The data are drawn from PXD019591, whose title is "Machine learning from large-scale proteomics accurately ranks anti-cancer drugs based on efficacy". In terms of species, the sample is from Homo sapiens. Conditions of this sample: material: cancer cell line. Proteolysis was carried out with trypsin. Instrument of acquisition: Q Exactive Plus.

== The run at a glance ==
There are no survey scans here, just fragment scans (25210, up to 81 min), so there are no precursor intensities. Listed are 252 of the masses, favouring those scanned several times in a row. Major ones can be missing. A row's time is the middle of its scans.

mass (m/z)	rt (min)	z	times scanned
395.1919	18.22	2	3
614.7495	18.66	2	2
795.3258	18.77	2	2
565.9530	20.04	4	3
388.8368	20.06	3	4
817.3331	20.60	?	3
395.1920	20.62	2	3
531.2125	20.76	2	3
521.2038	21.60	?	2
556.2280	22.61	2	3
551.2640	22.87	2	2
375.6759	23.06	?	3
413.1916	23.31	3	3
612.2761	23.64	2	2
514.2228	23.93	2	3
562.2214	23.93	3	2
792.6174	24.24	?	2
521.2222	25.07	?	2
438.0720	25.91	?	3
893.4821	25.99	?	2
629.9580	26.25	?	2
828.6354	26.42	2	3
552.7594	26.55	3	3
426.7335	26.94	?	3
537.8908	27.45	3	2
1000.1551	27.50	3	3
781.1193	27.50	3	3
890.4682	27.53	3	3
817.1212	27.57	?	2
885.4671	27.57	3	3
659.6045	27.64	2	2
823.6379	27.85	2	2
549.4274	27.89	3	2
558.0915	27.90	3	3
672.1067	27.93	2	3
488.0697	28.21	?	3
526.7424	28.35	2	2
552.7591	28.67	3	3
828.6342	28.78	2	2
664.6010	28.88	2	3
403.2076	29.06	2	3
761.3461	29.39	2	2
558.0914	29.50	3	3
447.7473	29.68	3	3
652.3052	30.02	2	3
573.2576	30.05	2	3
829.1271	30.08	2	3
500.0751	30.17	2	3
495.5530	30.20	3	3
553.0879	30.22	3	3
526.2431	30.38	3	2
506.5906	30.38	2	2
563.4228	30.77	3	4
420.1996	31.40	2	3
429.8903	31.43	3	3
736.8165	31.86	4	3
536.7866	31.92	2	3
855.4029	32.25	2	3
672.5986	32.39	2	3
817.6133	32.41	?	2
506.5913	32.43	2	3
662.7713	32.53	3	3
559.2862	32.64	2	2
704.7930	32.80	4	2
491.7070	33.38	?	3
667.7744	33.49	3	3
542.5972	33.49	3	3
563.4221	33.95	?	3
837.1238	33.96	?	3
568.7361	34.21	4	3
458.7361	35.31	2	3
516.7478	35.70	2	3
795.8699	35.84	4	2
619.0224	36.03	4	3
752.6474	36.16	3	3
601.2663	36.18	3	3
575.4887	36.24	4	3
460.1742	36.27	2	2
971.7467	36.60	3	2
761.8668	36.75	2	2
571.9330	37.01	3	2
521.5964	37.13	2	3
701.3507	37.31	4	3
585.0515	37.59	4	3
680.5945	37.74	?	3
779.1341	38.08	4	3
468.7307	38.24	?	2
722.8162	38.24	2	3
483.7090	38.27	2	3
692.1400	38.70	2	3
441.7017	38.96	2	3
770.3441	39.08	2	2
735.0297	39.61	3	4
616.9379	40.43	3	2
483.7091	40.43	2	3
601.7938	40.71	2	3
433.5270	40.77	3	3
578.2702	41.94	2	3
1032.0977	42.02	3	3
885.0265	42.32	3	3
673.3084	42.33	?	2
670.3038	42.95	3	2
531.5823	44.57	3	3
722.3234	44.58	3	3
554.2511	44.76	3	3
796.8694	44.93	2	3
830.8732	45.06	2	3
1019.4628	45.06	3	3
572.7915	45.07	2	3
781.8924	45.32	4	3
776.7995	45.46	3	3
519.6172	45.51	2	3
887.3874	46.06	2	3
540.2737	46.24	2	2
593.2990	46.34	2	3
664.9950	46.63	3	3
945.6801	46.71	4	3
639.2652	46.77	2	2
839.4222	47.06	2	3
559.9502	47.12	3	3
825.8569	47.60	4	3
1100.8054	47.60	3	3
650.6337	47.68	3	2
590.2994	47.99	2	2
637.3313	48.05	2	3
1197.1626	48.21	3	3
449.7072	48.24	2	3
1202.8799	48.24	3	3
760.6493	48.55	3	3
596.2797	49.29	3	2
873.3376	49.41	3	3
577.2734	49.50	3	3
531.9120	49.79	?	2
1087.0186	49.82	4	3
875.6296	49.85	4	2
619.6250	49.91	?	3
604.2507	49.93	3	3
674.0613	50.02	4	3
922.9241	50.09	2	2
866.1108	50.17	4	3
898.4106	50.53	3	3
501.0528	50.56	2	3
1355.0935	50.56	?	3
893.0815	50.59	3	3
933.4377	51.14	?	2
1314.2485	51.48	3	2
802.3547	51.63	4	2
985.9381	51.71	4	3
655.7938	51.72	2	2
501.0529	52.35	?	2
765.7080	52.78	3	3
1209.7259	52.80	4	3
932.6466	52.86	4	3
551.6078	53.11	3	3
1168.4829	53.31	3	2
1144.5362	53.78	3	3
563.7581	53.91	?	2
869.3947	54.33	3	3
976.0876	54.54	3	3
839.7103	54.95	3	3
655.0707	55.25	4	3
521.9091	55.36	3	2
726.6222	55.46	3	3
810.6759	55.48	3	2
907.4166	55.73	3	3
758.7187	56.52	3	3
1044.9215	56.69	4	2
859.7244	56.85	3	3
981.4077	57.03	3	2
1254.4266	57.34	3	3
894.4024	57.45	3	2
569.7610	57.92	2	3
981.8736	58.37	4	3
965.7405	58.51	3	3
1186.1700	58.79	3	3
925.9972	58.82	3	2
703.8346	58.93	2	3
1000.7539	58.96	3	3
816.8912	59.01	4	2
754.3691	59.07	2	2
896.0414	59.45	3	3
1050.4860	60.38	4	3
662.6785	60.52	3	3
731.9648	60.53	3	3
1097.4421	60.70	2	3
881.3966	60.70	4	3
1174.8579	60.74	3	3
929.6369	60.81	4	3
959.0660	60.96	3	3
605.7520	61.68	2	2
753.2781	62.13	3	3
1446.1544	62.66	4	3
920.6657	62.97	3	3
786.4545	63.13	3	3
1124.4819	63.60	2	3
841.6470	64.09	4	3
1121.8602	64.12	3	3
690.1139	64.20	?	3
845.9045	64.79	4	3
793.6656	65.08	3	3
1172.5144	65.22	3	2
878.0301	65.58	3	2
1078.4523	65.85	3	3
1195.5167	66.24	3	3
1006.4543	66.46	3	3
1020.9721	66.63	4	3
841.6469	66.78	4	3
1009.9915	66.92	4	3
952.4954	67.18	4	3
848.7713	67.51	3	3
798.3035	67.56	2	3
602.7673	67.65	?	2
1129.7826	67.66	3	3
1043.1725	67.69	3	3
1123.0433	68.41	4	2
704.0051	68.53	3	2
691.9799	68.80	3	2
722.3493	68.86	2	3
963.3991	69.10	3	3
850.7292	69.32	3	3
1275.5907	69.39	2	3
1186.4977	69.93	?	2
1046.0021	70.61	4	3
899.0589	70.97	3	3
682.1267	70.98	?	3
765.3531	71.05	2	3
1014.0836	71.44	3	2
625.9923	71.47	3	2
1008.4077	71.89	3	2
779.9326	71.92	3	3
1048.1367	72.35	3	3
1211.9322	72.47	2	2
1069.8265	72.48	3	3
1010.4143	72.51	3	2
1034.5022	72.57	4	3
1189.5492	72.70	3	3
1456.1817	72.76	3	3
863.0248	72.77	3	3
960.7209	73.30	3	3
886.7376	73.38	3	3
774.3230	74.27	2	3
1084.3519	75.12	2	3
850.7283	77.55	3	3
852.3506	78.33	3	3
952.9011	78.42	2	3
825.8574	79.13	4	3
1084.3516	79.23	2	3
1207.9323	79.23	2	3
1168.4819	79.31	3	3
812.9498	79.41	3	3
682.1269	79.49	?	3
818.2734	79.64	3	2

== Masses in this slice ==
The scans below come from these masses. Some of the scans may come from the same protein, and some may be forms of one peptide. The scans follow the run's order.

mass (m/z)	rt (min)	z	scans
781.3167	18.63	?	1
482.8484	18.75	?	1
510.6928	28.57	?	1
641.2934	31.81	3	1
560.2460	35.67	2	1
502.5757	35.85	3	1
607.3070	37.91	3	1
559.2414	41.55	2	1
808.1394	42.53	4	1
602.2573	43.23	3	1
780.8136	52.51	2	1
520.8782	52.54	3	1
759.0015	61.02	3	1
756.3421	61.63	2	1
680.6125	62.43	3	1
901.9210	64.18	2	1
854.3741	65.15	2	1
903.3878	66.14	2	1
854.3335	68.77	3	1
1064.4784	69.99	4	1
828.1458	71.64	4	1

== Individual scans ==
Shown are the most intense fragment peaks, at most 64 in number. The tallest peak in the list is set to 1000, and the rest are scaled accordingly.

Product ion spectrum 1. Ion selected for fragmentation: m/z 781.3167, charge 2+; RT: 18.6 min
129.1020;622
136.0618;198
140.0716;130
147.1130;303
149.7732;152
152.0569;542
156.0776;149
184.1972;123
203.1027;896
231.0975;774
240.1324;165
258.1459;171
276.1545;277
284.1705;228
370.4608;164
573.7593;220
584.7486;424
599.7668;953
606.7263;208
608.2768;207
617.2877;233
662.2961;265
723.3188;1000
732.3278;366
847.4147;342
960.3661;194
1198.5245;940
Peak identities: y(1)-18 = 129.10, y(1) = 147.11, a(2) = 203.10, b(2) = 231.10, y(2)-18 = 258.15, y(2) = 276.15, y(10)-98^2 = 573.76, y(11)-98^2 = 617.29, y(5) = 662.30, p-98^2 = 732.33, y(7) = 847.41
First choice: TESS[+79.9663]TEGKEQEEK, probability 45% / TESST[+79.9663]EGKEQEEK, probability 40% / TES[+79.9663]STEGKEQEEK, probability 10%
Source protein: Matrin-3 (MATR3, P43243)

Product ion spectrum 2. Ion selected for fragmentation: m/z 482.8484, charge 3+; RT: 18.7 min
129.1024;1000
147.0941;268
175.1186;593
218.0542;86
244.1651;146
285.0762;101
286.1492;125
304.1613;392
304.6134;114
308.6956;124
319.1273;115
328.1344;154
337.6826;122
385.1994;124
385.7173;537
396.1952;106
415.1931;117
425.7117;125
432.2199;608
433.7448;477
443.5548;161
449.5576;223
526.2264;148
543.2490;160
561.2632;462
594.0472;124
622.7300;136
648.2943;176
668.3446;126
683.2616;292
Peak identities: y(1) = 175.12, y(2)-18 = 286.15, y(2) = 304.16, y(3)-17 = 415.19, y(3) = 432.22, y(4)-18 = 543.25, y(4) = 561.26, y(5) = 648.29
First choice: EC[+57.0215]RES[+79.9663]GSEQER, probability 95%
Source protein: Protein RRP5 homolog (PDCD11, Q14690)

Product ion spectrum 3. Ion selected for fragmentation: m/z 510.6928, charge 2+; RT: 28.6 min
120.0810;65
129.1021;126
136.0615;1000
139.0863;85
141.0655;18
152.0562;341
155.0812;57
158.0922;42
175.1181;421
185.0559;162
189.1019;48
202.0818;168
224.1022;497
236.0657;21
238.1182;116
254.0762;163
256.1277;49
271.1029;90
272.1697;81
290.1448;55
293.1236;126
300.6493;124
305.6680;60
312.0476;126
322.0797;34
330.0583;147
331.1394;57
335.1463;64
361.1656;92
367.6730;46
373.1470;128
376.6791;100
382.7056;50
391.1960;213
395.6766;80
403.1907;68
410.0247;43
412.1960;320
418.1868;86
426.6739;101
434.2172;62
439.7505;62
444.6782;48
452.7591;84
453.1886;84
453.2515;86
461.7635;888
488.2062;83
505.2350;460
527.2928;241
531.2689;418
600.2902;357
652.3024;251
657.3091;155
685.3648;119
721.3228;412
Peak identities: immonium F = 120.08, y(1)-17 = 158.09, y(1) = 175.12, b(2)-17 = 185.06, b(2) = 202.08, b(3)-98 = 271.10, y(2) = 290.14, y(6)-98^2 = 361.17, y(3) = 391.20, y(7)-98^2 = 418.19, y(4)-17 = 488.21, y(4) = 505.24, y(5) = 652.30, y(6)-98 = 721.32
First choice: SNS[+79.9663]FNTDR, probability 99%
Source protein: Protein TASOR (TASOR, Q9UK61)

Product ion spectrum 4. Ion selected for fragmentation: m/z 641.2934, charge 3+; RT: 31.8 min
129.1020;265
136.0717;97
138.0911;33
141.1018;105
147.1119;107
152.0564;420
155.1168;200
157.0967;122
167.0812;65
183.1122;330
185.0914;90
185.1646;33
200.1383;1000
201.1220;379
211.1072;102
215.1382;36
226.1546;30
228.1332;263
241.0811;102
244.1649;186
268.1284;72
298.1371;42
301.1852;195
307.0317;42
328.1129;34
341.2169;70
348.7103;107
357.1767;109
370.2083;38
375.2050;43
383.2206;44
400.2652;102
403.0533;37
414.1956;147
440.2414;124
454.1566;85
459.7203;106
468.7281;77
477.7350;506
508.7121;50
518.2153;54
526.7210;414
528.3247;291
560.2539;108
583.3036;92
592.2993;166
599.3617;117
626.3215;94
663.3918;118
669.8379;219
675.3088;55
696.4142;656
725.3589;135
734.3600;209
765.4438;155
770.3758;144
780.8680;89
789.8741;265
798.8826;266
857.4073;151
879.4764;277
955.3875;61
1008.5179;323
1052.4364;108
Peak identities: y(1)-18 = 129.10, y(1) = 147.11, internal GV = 157.10, a(2) = 200.14, b(2)-17 = 211.11, y(2)-18 = 226.15, b(2) = 228.13, y(2) = 244.16, y(7)^2 = 348.71, b(3) = 357.18, y(8)-98^2 = 383.22, y(3) = 400.27, y(9)-98^2 = 440.24, y(5) = 528.32, y(6) = 599.36, y(13)-98^2 = 626.32, y(14)-98^2 = 669.84, y(13)^2 = 675.31, y(7) = 696.41, y(15)-98^2 = 734.36, y(16)-98^2 = 798.88, y(9)-98 = 879.48, y(10)-98 = 1008.52
First choice: NLEESSGVENS[+79.9663]PAGARPK, probability 99%
Source protein: Sec1 family domain-containing protein 1 (SCFD1, Q8WVM8)

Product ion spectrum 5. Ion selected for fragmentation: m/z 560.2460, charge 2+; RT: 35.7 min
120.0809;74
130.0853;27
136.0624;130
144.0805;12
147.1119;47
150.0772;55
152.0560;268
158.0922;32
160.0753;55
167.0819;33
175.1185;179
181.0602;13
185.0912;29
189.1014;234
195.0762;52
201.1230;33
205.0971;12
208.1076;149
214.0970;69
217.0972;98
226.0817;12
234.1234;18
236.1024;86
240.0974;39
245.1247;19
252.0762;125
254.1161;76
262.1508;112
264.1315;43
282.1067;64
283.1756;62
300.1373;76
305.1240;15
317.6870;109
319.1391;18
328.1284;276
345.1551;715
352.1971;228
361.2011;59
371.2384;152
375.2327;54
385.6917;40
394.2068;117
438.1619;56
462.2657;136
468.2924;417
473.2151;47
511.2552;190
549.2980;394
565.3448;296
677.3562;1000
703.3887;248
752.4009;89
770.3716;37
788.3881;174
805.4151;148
Peak identities: immonium F = 120.08, y(1)-17 = 158.09, y(1) = 175.12, internal SL = 201.12, b(2)-98 = 217.10, y(2)-17 = 245.12, y(2) = 262.15, b(3)-98 = 345.16, y(3) = 375.23, y(7)-18^2 = 394.21, y(4) = 462.27, b(4)-98 = 473.22, p-98^2 = 511.26, y(5) = 549.30, y(6) = 677.36, y(7)-17 = 788.39, y(7) = 805.42
First choice: S[+79.9663]FQQSSLSR, probability 99%
Source protein: Matrin-3 (MATR3, P43243)

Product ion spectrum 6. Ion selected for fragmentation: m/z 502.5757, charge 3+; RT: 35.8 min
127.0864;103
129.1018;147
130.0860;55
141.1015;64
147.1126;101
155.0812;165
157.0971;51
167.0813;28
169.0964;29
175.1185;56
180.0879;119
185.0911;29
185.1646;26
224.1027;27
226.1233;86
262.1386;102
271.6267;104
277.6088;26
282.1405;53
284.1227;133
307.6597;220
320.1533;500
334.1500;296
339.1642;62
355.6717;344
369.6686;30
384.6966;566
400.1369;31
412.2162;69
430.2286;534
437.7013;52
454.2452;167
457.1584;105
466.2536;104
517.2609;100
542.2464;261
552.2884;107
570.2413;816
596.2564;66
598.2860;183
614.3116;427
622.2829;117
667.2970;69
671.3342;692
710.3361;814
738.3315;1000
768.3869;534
Peak identities: internal PG-28 = 127.09, y(1)-18 = 129.10, y(1)-17 = 130.09, internal PA-28 = 141.10, y(1) = 147.11, internal PG = 155.08, internal PS-28 = 157.10, internal PS-18 = 167.08, internal PA = 169.10, internal PS = 185.09, y(2) = 262.14, internal PAD = 284.12, y(6)^2 = 307.66, b(5)^2 = 334.15, internal PGPS = 339.16, b(6)^2 = 369.67, y(8)^2 = 384.70, b(2) = 400.14, y(4)-18 = 412.22, y(4) = 430.23, b(8)-18^2 = 437.70, b(3) = 457.16, y(5) = 517.26, a(4) = 542.25, b(4) = 570.24, y(6) = 614.31, b(5) = 667.30, y(7) = 671.33, a(6) = 710.34, b(6) = 738.33, y(8) = 768.39
First choice: Y[+79.9663]RGLPAPGPSPADK, probability 99%
Source protein: Actin nucleation-promoting factor WAS (WAS, P42768)

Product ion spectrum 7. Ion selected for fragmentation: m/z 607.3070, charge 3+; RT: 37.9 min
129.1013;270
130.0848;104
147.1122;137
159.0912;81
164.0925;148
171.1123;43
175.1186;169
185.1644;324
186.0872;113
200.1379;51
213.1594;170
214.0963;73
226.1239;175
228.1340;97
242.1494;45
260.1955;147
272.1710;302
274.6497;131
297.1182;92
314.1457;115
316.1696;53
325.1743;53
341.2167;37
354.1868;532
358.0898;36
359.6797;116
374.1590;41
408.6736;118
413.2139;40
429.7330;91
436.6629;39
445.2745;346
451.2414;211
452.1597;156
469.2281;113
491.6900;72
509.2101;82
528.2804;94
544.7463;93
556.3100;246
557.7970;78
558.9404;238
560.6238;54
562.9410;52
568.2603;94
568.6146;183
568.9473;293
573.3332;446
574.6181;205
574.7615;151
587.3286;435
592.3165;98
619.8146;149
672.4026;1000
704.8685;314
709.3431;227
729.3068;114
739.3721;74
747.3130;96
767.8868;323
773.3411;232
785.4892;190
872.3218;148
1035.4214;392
Peak identities: y(1)-18 = 129.10, y(1)-17 = 130.08, y(1) = 147.11, internal IV-28 = 185.16, internal QG = 186.09, internal NI-28 = 200.14, internal IV = 213.16, b(5)-98^2 = 226.12, internal NI = 228.13, internal QI = 242.15, y(2) = 260.20, b(6)-98^2 = 274.65, internal QGQ = 314.15, b(7)-98^2 = 325.17, internal IVQ = 341.22, b(4)-98 = 354.19, b(7)^2 = 374.16, b(8)-18^2 = 408.67, internal VQGQ = 413.21, y(4) = 445.27, b(5)-98 = 451.24, b(4) = 452.16, b(10)-98^2 = 469.23, b(10)-18^2 = 509.21, y(5)-17 = 556.31, y(5) = 573.33, b(11)^2 = 574.76, y(6) = 672.40, b(7)-18 = 729.31, b(7) = 747.31, y(7) = 785.49, b(10) = 1035.42
First choice: ARGS[+79.9663]PPTSSNIVQGQIK, probability 99%
Source protein: WD repeat-containing protein 7 (WDR7, Q9Y4E6)

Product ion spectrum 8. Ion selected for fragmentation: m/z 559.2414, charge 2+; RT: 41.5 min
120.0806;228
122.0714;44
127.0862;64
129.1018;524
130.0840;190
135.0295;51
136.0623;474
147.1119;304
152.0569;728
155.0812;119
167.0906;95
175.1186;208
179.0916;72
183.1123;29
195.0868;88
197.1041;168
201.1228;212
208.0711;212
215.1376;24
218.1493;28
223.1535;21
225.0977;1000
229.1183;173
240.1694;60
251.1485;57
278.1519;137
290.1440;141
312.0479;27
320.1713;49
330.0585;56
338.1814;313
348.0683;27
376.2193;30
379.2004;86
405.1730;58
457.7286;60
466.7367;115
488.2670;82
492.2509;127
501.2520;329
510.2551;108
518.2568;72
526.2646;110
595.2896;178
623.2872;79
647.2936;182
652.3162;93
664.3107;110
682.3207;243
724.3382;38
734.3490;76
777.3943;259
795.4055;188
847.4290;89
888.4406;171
Peak identities: immonium F = 120.08, y(1)-18 = 129.10, y(1)-17 = 130.08, y(1) = 147.11, a(2) = 197.10, b(2) = 225.10, y(2) = 278.15, b(3)-18 = 320.17, b(3) = 338.18, y(3) = 379.20, y(8)-98^2 = 466.74, p-98^2 = 510.26, y(4) = 526.26, y(5)-98 = 595.29, y(6)-98 = 682.32, y(7)-98 = 795.41
First choice: SHLSS[+79.9663]FTMK, probability 60% / SHLS[+79.9663]SFTMK, probability 40%
Source protein: Rap guanine nucleotide exchange factor 1 (RAPGEF1, Q13905)

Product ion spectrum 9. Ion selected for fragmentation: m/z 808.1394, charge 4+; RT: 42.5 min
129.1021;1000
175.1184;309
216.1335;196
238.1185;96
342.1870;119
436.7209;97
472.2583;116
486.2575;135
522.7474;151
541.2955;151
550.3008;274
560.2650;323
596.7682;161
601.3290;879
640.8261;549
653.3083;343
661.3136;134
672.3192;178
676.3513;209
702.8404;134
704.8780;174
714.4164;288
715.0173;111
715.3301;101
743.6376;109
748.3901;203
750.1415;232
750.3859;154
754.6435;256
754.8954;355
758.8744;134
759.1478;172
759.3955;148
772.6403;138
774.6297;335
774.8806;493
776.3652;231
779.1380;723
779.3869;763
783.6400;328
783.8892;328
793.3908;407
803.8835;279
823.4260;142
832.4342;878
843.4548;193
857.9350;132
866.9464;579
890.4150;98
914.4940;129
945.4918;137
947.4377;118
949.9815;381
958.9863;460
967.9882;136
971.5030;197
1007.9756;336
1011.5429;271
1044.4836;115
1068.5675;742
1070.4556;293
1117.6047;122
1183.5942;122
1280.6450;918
Peak identities: y(1) = 175.12, internal SK = 216.13, b(3) = 342.19, y(5) = 601.33, y(12)^2 = 640.83, y(19)^3 = 672.32, y(13)^2 = 704.88, y(6) = 714.42, y(20)^3 = 715.02, y(14)^2 = 748.39, p-98^4 = 783.64, p-98^4 isotope = 783.89, b(8)-98 = 793.39, p-17^4 = 803.88, y(16)-18^2 = 823.43, y(16)^2 = 832.43, y(7) = 843.45, y(17)-98^2 = 866.95, y(8) = 914.49, y(19)-98^2 = 958.99, y(19)^2 = 1007.98, y(9) = 1011.54, y(10) = 1068.57, b(10)-17 = 1070.46, b(11)-98 = 1117.60, y(11) = 1183.59, y(12) = 1280.65
First choice: QGRPS[+79.9663]PTSPVKPSS[+79.9663]PASKPDGPAELPLTDR, probability 50% / QGRPSPTS[+79.9663]PVKPSS[+79.9663]PASKPDGPAELPLTDR, probability 35% / QGRPSPT[+79.9663]SPVKPSS[+79.9663]PASKPDGPAELPLTDR, probability 5%
Source protein: Rap guanine nucleotide exchange factor 1 (RAPGEF1, Q13905)

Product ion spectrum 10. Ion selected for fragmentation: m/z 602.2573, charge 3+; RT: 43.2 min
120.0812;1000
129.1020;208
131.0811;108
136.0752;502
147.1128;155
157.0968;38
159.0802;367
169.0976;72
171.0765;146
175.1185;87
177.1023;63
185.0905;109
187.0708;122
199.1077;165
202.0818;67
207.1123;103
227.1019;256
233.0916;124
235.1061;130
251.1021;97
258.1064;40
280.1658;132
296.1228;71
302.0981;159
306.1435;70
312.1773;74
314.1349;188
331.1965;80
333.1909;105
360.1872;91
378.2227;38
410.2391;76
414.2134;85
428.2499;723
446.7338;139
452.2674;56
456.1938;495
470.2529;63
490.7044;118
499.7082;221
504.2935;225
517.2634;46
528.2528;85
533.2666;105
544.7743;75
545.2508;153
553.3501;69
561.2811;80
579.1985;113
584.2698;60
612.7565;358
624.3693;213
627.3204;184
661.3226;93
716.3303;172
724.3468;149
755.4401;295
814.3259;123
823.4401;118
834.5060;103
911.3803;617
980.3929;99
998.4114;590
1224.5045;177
Peak identities: immonium F = 120.08, y(1)-18 = 129.10, a(2) = 131.08, immonium Y = 136.08, y(1) = 147.11, internal SP-28 = 157.10, internal SP = 185.09, internal PE-28 = 199.11, internal FS-28 = 207.11, internal PE = 227.10, internal FS = 235.11, internal SPE-18 = 296.12, b(3) = 306.14, internal SPE = 314.13, y(2) = 333.19, y(6)^2 = 456.19, y(3) = 470.25, y(7)-18^2 = 490.70, y(7)^2 = 499.71, internal PY[+79.9663]TH = 579.20, y(9)^2 = 612.76, y(5) = 814.33, y(6) = 911.38, y(7)-18 = 980.39, y(7) = 998.41, y(9) = 1224.50
First choice: TGFSTSPESPY[+79.9663]THWK, probability 99%
Source protein: Isoform 3 of Protein arginine N-methyltransferase 1 (PRMT1, Q99873-3) (or a close relative)

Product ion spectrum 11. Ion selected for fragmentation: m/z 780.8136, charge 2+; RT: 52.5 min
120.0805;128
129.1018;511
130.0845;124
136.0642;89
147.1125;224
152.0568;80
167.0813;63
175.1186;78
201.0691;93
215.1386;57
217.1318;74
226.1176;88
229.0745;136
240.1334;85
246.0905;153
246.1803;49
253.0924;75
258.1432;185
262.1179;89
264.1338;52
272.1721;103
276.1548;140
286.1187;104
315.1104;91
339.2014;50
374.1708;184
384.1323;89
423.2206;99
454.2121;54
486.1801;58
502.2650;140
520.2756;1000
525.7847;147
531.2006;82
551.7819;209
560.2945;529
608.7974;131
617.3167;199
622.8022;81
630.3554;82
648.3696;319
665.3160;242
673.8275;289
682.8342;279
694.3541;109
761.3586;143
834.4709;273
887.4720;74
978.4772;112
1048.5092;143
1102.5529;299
Peak identities: immonium F = 120.08, y(1)-18 = 129.10, y(1)-17 = 130.08, y(1) = 147.11, b(2) = 246.09, y(2)-18 = 258.14, y(2) = 276.15, b(3)-98 = 315.11, internal PFE = 374.17, y(3) = 423.22, y(4)-18 = 502.27, y(4) = 520.28, y(9)-98^2 = 525.78, y(5)-18 = 630.36, y(5) = 648.37, y(7) = 834.47
First choice: MNS[+79.9663]S[+79.9663]FSVKPFEK, probability 98%
Source protein: C-myc promoter-binding protein (DENND4A, Q7Z401)

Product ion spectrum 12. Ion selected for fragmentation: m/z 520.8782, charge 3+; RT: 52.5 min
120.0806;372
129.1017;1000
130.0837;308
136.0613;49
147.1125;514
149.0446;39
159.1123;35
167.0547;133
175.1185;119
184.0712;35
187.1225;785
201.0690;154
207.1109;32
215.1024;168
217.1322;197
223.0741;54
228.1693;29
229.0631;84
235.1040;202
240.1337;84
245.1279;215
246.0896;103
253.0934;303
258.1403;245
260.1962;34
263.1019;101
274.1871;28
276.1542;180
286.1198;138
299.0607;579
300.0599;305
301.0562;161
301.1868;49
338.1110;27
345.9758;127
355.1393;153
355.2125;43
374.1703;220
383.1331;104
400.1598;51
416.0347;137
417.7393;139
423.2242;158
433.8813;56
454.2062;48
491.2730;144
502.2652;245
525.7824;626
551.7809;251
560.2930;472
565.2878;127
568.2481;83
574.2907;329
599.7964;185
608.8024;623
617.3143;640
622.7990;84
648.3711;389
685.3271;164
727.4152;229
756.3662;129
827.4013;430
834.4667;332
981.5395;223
The same neutral mass as scan 11, in a different charge state and at about the same time. Recurring here: scan 11's b(2), y(1), y(2), y(3), y(5) and y(7).
Peak identities: immonium F = 120.08, y(1)-18 = 129.10, y(1)-17 = 130.08, y(1) = 147.11, b(2)-17 = 229.06, b(2) = 246.09, y(2) = 276.15, internal PFE = 374.17, y(7)^2 = 417.74, y(3) = 423.22, y(8)^2 = 491.27, y(4)-18 = 502.27, y(9)-98^2 = 525.78, y(5) = 648.37, y(7) = 834.47, y(8) = 981.54
First choice: MNS[+79.9663]S[+79.9663]FSVKPFEK, probability 99%
Source protein: C-myc promoter-binding protein (DENND4A, Q7Z401)

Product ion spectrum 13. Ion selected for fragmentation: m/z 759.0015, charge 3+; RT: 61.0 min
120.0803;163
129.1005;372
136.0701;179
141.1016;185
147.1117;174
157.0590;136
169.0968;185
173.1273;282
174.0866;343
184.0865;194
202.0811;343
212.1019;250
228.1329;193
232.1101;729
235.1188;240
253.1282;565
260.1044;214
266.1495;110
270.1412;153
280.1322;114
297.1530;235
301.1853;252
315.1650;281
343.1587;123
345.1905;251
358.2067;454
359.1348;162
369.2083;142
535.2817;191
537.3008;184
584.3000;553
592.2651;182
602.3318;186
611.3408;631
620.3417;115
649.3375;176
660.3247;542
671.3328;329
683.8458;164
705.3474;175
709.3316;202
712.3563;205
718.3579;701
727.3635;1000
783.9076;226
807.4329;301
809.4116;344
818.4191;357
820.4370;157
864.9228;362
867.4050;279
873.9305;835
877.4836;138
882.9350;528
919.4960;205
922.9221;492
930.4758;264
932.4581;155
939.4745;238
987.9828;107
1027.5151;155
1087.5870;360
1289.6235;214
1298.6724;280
Peak identities: y(1)-18 = 129.10, y(1) = 147.11, a(2) = 174.09, b(2) = 202.08, internal GPG = 212.10, b(3)-18 = 297.15, y(3) = 301.19, b(3) = 315.17, y(4) = 358.21, y(10)^2 = 535.28, y(6) = 584.30, y(12)^2 = 649.34, y(7) = 671.33, y(13)-98^2 = 683.85, y(14)-98^2 = 727.36, y(15)-98^2 = 783.91, y(16)-98^2 = 867.41
First choice: NSLES[+79.9663]ISS[+79.9663]IDRELSPEGPGK, probability 85% / NSLES[+79.9663]IS[+79.9663]SIDRELSPEGPGK, probability 10%
Source protein: Protein scribble homolog (SCRIB, Q14160)

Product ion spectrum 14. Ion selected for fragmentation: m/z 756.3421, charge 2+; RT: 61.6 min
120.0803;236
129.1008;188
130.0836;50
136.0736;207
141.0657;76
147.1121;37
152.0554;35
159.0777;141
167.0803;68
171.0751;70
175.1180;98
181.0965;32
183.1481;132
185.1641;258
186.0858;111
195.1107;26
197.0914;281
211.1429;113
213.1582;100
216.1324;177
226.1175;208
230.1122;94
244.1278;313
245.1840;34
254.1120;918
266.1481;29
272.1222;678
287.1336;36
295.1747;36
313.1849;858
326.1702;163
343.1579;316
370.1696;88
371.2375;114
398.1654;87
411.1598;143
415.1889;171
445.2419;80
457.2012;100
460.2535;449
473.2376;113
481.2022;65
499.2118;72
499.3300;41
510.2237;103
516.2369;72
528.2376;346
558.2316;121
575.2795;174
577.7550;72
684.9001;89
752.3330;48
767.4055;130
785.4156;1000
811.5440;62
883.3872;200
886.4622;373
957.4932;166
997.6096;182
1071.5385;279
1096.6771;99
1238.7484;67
Peak identities: immonium F = 120.08, y(1)-18 = 129.10, y(1)-17 = 130.08, y(1) = 147.11, internal PL-28 = 183.15, internal AN = 186.09, b(2)-18 = 197.09, internal PL = 211.14, y(2)-98 = 216.13, internal TGA = 230.11, a(3) = 244.13, b(3)-18 = 254.11, b(3) = 272.12, internal NAT = 287.13, y(3)-98 = 313.18, internal PLD = 326.17, b(4) = 343.16, y(3) = 411.16, b(5) = 457.20, y(4)-98 = 460.25, internal PLDF = 473.24, b(6)-18 = 510.22, b(6) = 528.24, y(4) = 558.23, y(5)-98 = 575.28, y(7)-98 = 785.42, y(7) = 883.39, y(8)-98 = 886.46, y(9)-98 = 957.49, y(10)-98 = 1071.54
First choice: [+42.0106]-ATGANATPLDFPS[+79.9663]K, probability 99%
Source protein: a variant or close relative of Isoform 5 of Splicing factor 1 (SF1, Q15637-5)

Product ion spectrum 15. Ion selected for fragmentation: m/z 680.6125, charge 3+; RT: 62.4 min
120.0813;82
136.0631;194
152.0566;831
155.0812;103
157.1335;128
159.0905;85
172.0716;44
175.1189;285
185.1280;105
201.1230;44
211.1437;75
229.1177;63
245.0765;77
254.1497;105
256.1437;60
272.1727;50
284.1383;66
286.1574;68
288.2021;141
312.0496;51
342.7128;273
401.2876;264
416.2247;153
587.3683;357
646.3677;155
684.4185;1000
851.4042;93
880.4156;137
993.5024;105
Peak identities: immonium W = 159.09, y(1) = 175.12, a(2) = 201.12, b(2) = 229.12, internal DE = 245.08, internal PW-28 = 256.14, internal PW = 284.14, y(2) = 288.20, y(5)^2 = 342.71, y(3) = 401.29, y(4) = 587.37, y(5) = 684.42
First choice: LDES[+79.9663]NEDDENDPWLIR, probability 90%
Source protein: Protein strawberry notch homolog 1 (SBNO1, A3KN83)

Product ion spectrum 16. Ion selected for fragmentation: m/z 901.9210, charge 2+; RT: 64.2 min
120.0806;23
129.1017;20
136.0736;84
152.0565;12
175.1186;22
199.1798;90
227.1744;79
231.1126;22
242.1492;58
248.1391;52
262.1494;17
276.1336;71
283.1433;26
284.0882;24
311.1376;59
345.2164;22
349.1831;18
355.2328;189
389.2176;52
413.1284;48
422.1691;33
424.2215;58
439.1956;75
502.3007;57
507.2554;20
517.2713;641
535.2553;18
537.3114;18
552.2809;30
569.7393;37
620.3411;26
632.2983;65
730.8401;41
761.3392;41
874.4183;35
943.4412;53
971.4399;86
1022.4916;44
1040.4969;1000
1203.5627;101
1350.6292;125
Peak identities: immonium F = 120.08, immonium Y = 136.07, y(1) = 175.12, a(2) = 199.18, b(2) = 227.17, internal LQ = 242.15, internal QF-28 = 248.14, y(2) = 262.15, internal QF = 276.13, internal FY-28 = 283.14, internal FY = 311.14, y(3) = 349.18, b(3) = 355.23, internal LQF = 389.22, internal QFY = 439.20, b(4) = 502.30, y(5) = 517.27, internal LQFY = 552.28, y(10)^2 = 569.74, y(6) = 632.30, y(7) = 761.34, y(8) = 874.42, y(9)-98 = 943.44, y(10)-98 = 1040.50, y(11)-98 = 1203.56, y(12)-98 = 1350.63
First choice: LLQFYPS[+79.9663]LEDPASSR, probability 99%
Source protein: Linker for activation of T-cells family member 2 (LAT2, Q9GZY6)

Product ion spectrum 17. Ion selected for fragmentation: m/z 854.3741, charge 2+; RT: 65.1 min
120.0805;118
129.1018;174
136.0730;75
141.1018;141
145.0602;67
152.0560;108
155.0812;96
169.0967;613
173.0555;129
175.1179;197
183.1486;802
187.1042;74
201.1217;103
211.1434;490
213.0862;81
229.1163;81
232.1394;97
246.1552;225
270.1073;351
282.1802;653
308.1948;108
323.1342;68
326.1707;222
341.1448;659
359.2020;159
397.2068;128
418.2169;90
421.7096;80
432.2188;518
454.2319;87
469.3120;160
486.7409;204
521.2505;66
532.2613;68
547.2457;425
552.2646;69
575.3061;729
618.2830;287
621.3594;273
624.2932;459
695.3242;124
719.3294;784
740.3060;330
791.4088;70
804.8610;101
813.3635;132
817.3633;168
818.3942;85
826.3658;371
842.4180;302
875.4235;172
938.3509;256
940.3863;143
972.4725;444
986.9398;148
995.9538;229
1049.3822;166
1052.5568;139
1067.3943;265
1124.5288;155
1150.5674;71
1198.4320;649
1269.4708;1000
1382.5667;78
Peak identities: immonium Y = 136.07, y(1) = 175.12, a(2) = 201.12, b(2) = 229.12, y(2) = 232.14, internal PIA = 282.18, b(3) = 326.17, internal DPIA = 397.21, y(3) = 418.22, y(4) = 532.26, y(5) = 695.32, y(11)^2 = 740.31, y(6) = 938.35, y(7)-18 = 1049.38, y(7) = 1067.39, y(8) = 1198.43, y(9) = 1269.47, y(10) = 1382.57
First choice: IDPIAMEY[+79.9663]YNWGR, probability 90%
Source protein: Linker for activation of T-cells family member 2 (LAT2, Q9GZY6)

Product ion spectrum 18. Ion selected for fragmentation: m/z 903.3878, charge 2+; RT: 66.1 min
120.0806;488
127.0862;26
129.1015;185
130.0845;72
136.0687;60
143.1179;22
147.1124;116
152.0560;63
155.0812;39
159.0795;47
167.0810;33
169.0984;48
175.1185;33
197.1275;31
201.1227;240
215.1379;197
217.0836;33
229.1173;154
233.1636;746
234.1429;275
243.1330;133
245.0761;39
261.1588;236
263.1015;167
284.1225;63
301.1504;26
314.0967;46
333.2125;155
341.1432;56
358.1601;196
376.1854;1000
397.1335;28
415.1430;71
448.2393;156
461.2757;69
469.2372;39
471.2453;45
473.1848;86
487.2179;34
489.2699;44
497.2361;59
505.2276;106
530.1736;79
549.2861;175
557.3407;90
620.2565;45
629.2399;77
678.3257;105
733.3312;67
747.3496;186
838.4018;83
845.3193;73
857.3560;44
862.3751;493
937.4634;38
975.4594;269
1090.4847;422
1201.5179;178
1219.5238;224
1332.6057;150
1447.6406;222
Peak identities: immonium F = 120.08, y(1)-18 = 129.10, y(1)-17 = 130.08, y(1) = 147.11, internal DL-28 = 201.12, internal LE-28 = 215.14, internal DL = 229.12, a(2) = 233.16, y(2) = 234.14, internal LE = 243.13, internal ED = 245.08, b(2) = 261.16, internal FD = 263.10, y(3) = 333.21, internal DLE = 358.16, b(3) = 376.19, y(4) = 448.24, a(4) = 461.28, internal LEDL = 471.25, internal DLED = 473.18, b(4) = 489.27, internal FDLE = 505.23, y(5) = 549.29, y(6) = 678.33, b(6) = 733.33, y(7)-98 = 747.35, y(7) = 845.32, y(8)-98 = 862.38, y(9)-98 = 975.46, y(10)-98 = 1090.48, y(11)-98 = 1219.52, y(12)-98 = 1332.61, y(13)-98 = 1447.64
First choice: IFDLEDLDS[+79.9663]ETDVSK, probability 99%
Source protein: C-myc promoter-binding protein (DENND4A, Q7Z401)

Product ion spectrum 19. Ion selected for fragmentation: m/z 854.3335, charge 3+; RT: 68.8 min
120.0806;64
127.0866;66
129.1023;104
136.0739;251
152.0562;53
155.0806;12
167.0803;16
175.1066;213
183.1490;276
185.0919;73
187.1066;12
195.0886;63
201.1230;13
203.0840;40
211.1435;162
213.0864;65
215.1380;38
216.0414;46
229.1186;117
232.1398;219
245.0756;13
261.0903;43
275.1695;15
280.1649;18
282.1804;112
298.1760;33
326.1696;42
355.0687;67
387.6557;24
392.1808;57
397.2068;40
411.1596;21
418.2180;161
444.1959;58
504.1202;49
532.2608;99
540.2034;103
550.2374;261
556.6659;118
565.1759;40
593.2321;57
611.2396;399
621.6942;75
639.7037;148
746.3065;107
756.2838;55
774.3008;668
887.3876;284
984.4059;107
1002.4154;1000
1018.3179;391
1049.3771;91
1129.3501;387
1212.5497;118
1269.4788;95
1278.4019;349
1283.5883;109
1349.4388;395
Relative to scan 17, the neutral mass is about 853.25 Da heavier. Shared peaks include scan 17's y(2), y(3) and y(4).
Peak identities: immonium Y = 136.07, internal PI-28 = 183.15, internal DP-28 = 185.09, b(2) = 195.09, internal ID-28 = 201.12, internal AM = 203.08, internal PI = 211.14, internal DP = 213.09, immonium Y(ph) = 216.04, internal ID = 229.12, y(2) = 232.14, internal ME = 261.09, internal PIA = 282.18, internal IDP = 326.17, b(7)^2 = 387.66, internal YID = 392.18, internal DPIA = 397.21, b(4) = 411.16, y(3) = 418.22, b(8)^2 = 444.20, internal MEY[+79.9663] = 504.12, y(4) = 532.26, b(5) = 540.20, b(10)^2 = 550.24, y(7)-18^2 = 565.18, b(6)-18 = 593.23, b(6) = 611.24, y(8)^2 = 639.70, a(7) = 746.31, b(7) = 774.30, b(8) = 887.39, b(9)-18 = 984.41, b(9) = 1002.42, y(6) = 1018.32, y(7)-18 = 1129.35, b(11) = 1212.55, y(8) = 1278.40, b(12) = 1283.59, y(9) = 1349.44
First choice: HGSEEAYIDPIAMEY[+79.9663]Y[+79.9663]NWGR, probability 99%
Source protein: Linker for activation of T-cells family member 2 (LAT2, Q9GZY6)

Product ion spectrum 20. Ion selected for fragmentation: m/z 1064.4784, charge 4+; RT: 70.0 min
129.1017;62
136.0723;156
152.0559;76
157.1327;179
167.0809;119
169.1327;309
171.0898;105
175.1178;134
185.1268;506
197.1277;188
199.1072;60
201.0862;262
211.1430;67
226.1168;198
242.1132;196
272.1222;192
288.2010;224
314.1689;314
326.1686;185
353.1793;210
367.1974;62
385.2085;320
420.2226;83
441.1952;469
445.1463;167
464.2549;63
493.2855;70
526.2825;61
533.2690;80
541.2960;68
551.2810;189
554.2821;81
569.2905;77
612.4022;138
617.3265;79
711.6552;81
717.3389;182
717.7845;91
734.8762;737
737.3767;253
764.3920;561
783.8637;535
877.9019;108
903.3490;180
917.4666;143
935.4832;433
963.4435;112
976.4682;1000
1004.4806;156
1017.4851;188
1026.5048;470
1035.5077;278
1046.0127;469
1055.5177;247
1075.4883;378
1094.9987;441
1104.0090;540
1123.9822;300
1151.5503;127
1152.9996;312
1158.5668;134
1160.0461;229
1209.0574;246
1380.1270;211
Peak identities: a(2) = 157.13, internal PV-28 = 169.13, y(1) = 175.12, b(2) = 185.13, internal PV = 197.13, internal PT = 199.11, internal AE = 201.09, internal PQ = 226.12, internal SPG = 242.11, internal AEA = 272.12, y(2) = 288.20, b(3) = 314.17, internal PVE = 326.17, internal APSP = 353.18, b(4)-18 = 367.20, b(4) = 385.21, internal PVED = 441.20, b(5)-18 = 464.25, a(6) = 541.30, b(6)-18 = 551.28, internal PVEDL = 554.28, b(6) = 569.29, y(5) = 617.33, y(13)-98^2 = 734.88, b(8) = 737.38, y(6) = 764.39, y(13)^2 = 783.86, y(15)^2 = 877.90, b(10)-18 = 917.47, b(10) = 935.48, y(8) = 976.47, y(19)-98^2 = 1075.49, y(20)-98^2 = 1104.01, y(20)^2 = 1153.00, y(10)-98 = 1158.57
First choice: LAEAPSPAPTPSPT[+79.9663]PVEDLGPQTS[+79.9663]TSPGRLS[+79.9663]PDFAEELR, probability 30% / LAEAPSPAPTPS[+79.9663]PTPVEDLGPQTS[+79.9663]TSPGRLS[+79.9663]PDFAEELR, probability 15% / LAEAPSPAPTPSPT[+79.9663]PVEDLGPQTSTS[+79.9663]PGRLS[+79.9663]PDFAEELR, probability 10% / LAEAPSPAPTPSPT[+79.9663]PVEDLGPQT[+79.9663]STSPGRLS[+79.9663]PDFAEELR, probability 10% / anything else, probability 35%
Source protein: a variant or close relative of Protein scribble homolog (SCRIB, Q14160), if the peptide is right

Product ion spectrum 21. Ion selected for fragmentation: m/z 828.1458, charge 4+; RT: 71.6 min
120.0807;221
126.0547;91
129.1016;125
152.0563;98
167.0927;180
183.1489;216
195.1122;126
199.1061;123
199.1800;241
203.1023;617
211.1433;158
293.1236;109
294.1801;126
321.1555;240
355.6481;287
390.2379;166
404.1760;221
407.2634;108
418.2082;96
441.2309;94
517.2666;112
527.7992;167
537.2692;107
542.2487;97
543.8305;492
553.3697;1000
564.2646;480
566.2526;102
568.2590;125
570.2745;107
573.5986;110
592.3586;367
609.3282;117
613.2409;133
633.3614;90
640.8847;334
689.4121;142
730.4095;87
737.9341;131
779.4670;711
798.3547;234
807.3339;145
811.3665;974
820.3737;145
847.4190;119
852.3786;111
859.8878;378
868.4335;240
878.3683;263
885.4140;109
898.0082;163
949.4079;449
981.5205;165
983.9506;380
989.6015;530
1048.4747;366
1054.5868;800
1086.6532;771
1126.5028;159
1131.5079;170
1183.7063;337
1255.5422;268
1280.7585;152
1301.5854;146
Peak identities: y(1)-18 = 129.10, internal PL-28 = 183.15, internal PP = 195.11, internal PL = 211.14, internal PPV = 294.18, y(7)^2 = 390.24, internal PPVL = 407.26, y(10)^2 = 543.83, y(5) = 553.37, y(11)^2 = 592.36, internal PPGS[+79.9663]PP = 613.24, internal PEPPVL = 633.36, y(12)^2 = 640.88, y(13)^2 = 689.41, y(14)^2 = 737.93, y(7) = 779.47, b(7) = 807.33, b(8) = 878.37, y(18)-98^2 = 898.01, b(9) = 949.41, y(9) = 989.60, b(10) = 1048.47, y(10) = 1086.65, y(11) = 1183.71, y(12) = 1280.76
First choice: YPLC[+57.0215]SADAAVSTT[+79.9663]PPGS[+79.9663]PPPPPPLPEPPVLK, probability 75% / YPLC[+57.0215]SADAAVST[+79.9663]TPPGS[+79.9663]PPPPPPLPEPPVLK, probability 10% / anything else, probability 15%
Source protein: Death-inducer obliterator 1 (DIDO1, Q9BTC0)

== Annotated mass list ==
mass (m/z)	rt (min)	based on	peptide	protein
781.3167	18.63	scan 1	TESS[+79.9663]TEGKEQEEK (site uncertain)	MATR3
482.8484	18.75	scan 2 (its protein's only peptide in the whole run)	EC[+57.0215]RES[+79.9663]GSEQER	PDCD11 (rests on one peptide)
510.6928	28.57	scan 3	SNS[+79.9663]FNTDR	TASOR
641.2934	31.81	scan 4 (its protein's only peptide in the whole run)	NLEESSGVENS[+79.9663]PAGARPK	SCFD1 (rests on one peptide)
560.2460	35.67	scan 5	S[+79.9663]FQQSSLSR	MATR3
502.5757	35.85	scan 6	Y[+79.9663]RGLPAPGPSPADK	WAS
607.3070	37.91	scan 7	ARGS[+79.9663]PPTSSNIVQGQIK	WDR7
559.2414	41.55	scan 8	SHLSS[+79.9663]FTMK (site uncertain)	RAPGEF1
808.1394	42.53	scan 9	QGRPS[+79.9663]PTSPVKPSS[+79.9663]PASKPDGPAELPLTDR (site uncertain)	RAPGEF1
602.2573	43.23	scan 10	TGFSTSPESPY[+79.9663]THWK	PRMT1 (or a close relative)
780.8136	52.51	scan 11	MNS[+79.9663]S[+79.9663]FSVKPFEK	DENND4A
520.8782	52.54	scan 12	MNS[+79.9663]S[+79.9663]FSVKPFEK	DENND4A
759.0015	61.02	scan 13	NSLES[+79.9663]ISS[+79.9663]IDRELSPEGPGK (site uncertain)	SCRIB
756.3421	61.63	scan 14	[+42.0106]-ATGANATPLDFPS[+79.9663]K	a variant or close relative of SF1
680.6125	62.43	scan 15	LDES[+79.9663]NEDDENDPWLIR	SBNO1
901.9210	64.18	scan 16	LLQFYPS[+79.9663]LEDPASSR	LAT2
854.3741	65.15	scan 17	IDPIAMEY[+79.9663]YNWGR	LAT2
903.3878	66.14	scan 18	IFDLEDLDS[+79.9663]ETDVSK	DENND4A
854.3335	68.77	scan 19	HGSEEAYIDPIAMEY[+79.9663]Y[+79.9663]NWGR	LAT2
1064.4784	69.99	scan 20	LAEAPSPAPTPSPT[+79.9663]PVEDLGPQTS[+79.9663]TSPGRLS[+79.9663]PDFAEELR (only a guess)	a variant or close relative of SCRIB, if the peptide is right
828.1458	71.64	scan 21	YPLC[+57.0215]SADAAVSTT[+79.9663]PPGS[+79.9663]PPPPPPLPEPPVLK (site uncertain)	DIDO1

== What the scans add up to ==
- Scans 1 and 5: 2 peptides of Matrin-3 (MATR3, P43243). These scans cover residues 4-12 and 618-630 of its 847 residues.
- Scans 8 and 9: 2 peptides of Rap guanine nucleotide exchange factor 1 (RAPGEF1, Q13905). These scans cover residues 8-16 and 210-239 of its 1077 residues.
- Scans 11, 12 and 18: 2 peptides of C-myc promoter-binding protein (DENND4A, Q7Z401). These scans cover residues 1120-1134 and 1149-1160 of its 1863 residues.
- Scans 16, 17 and 19: 3 peptides of Linker for activation of T-cells family member 2 (LAT2, Q9GZY6). These scans cover residues 80-94 and 104-123 of its 243 residues.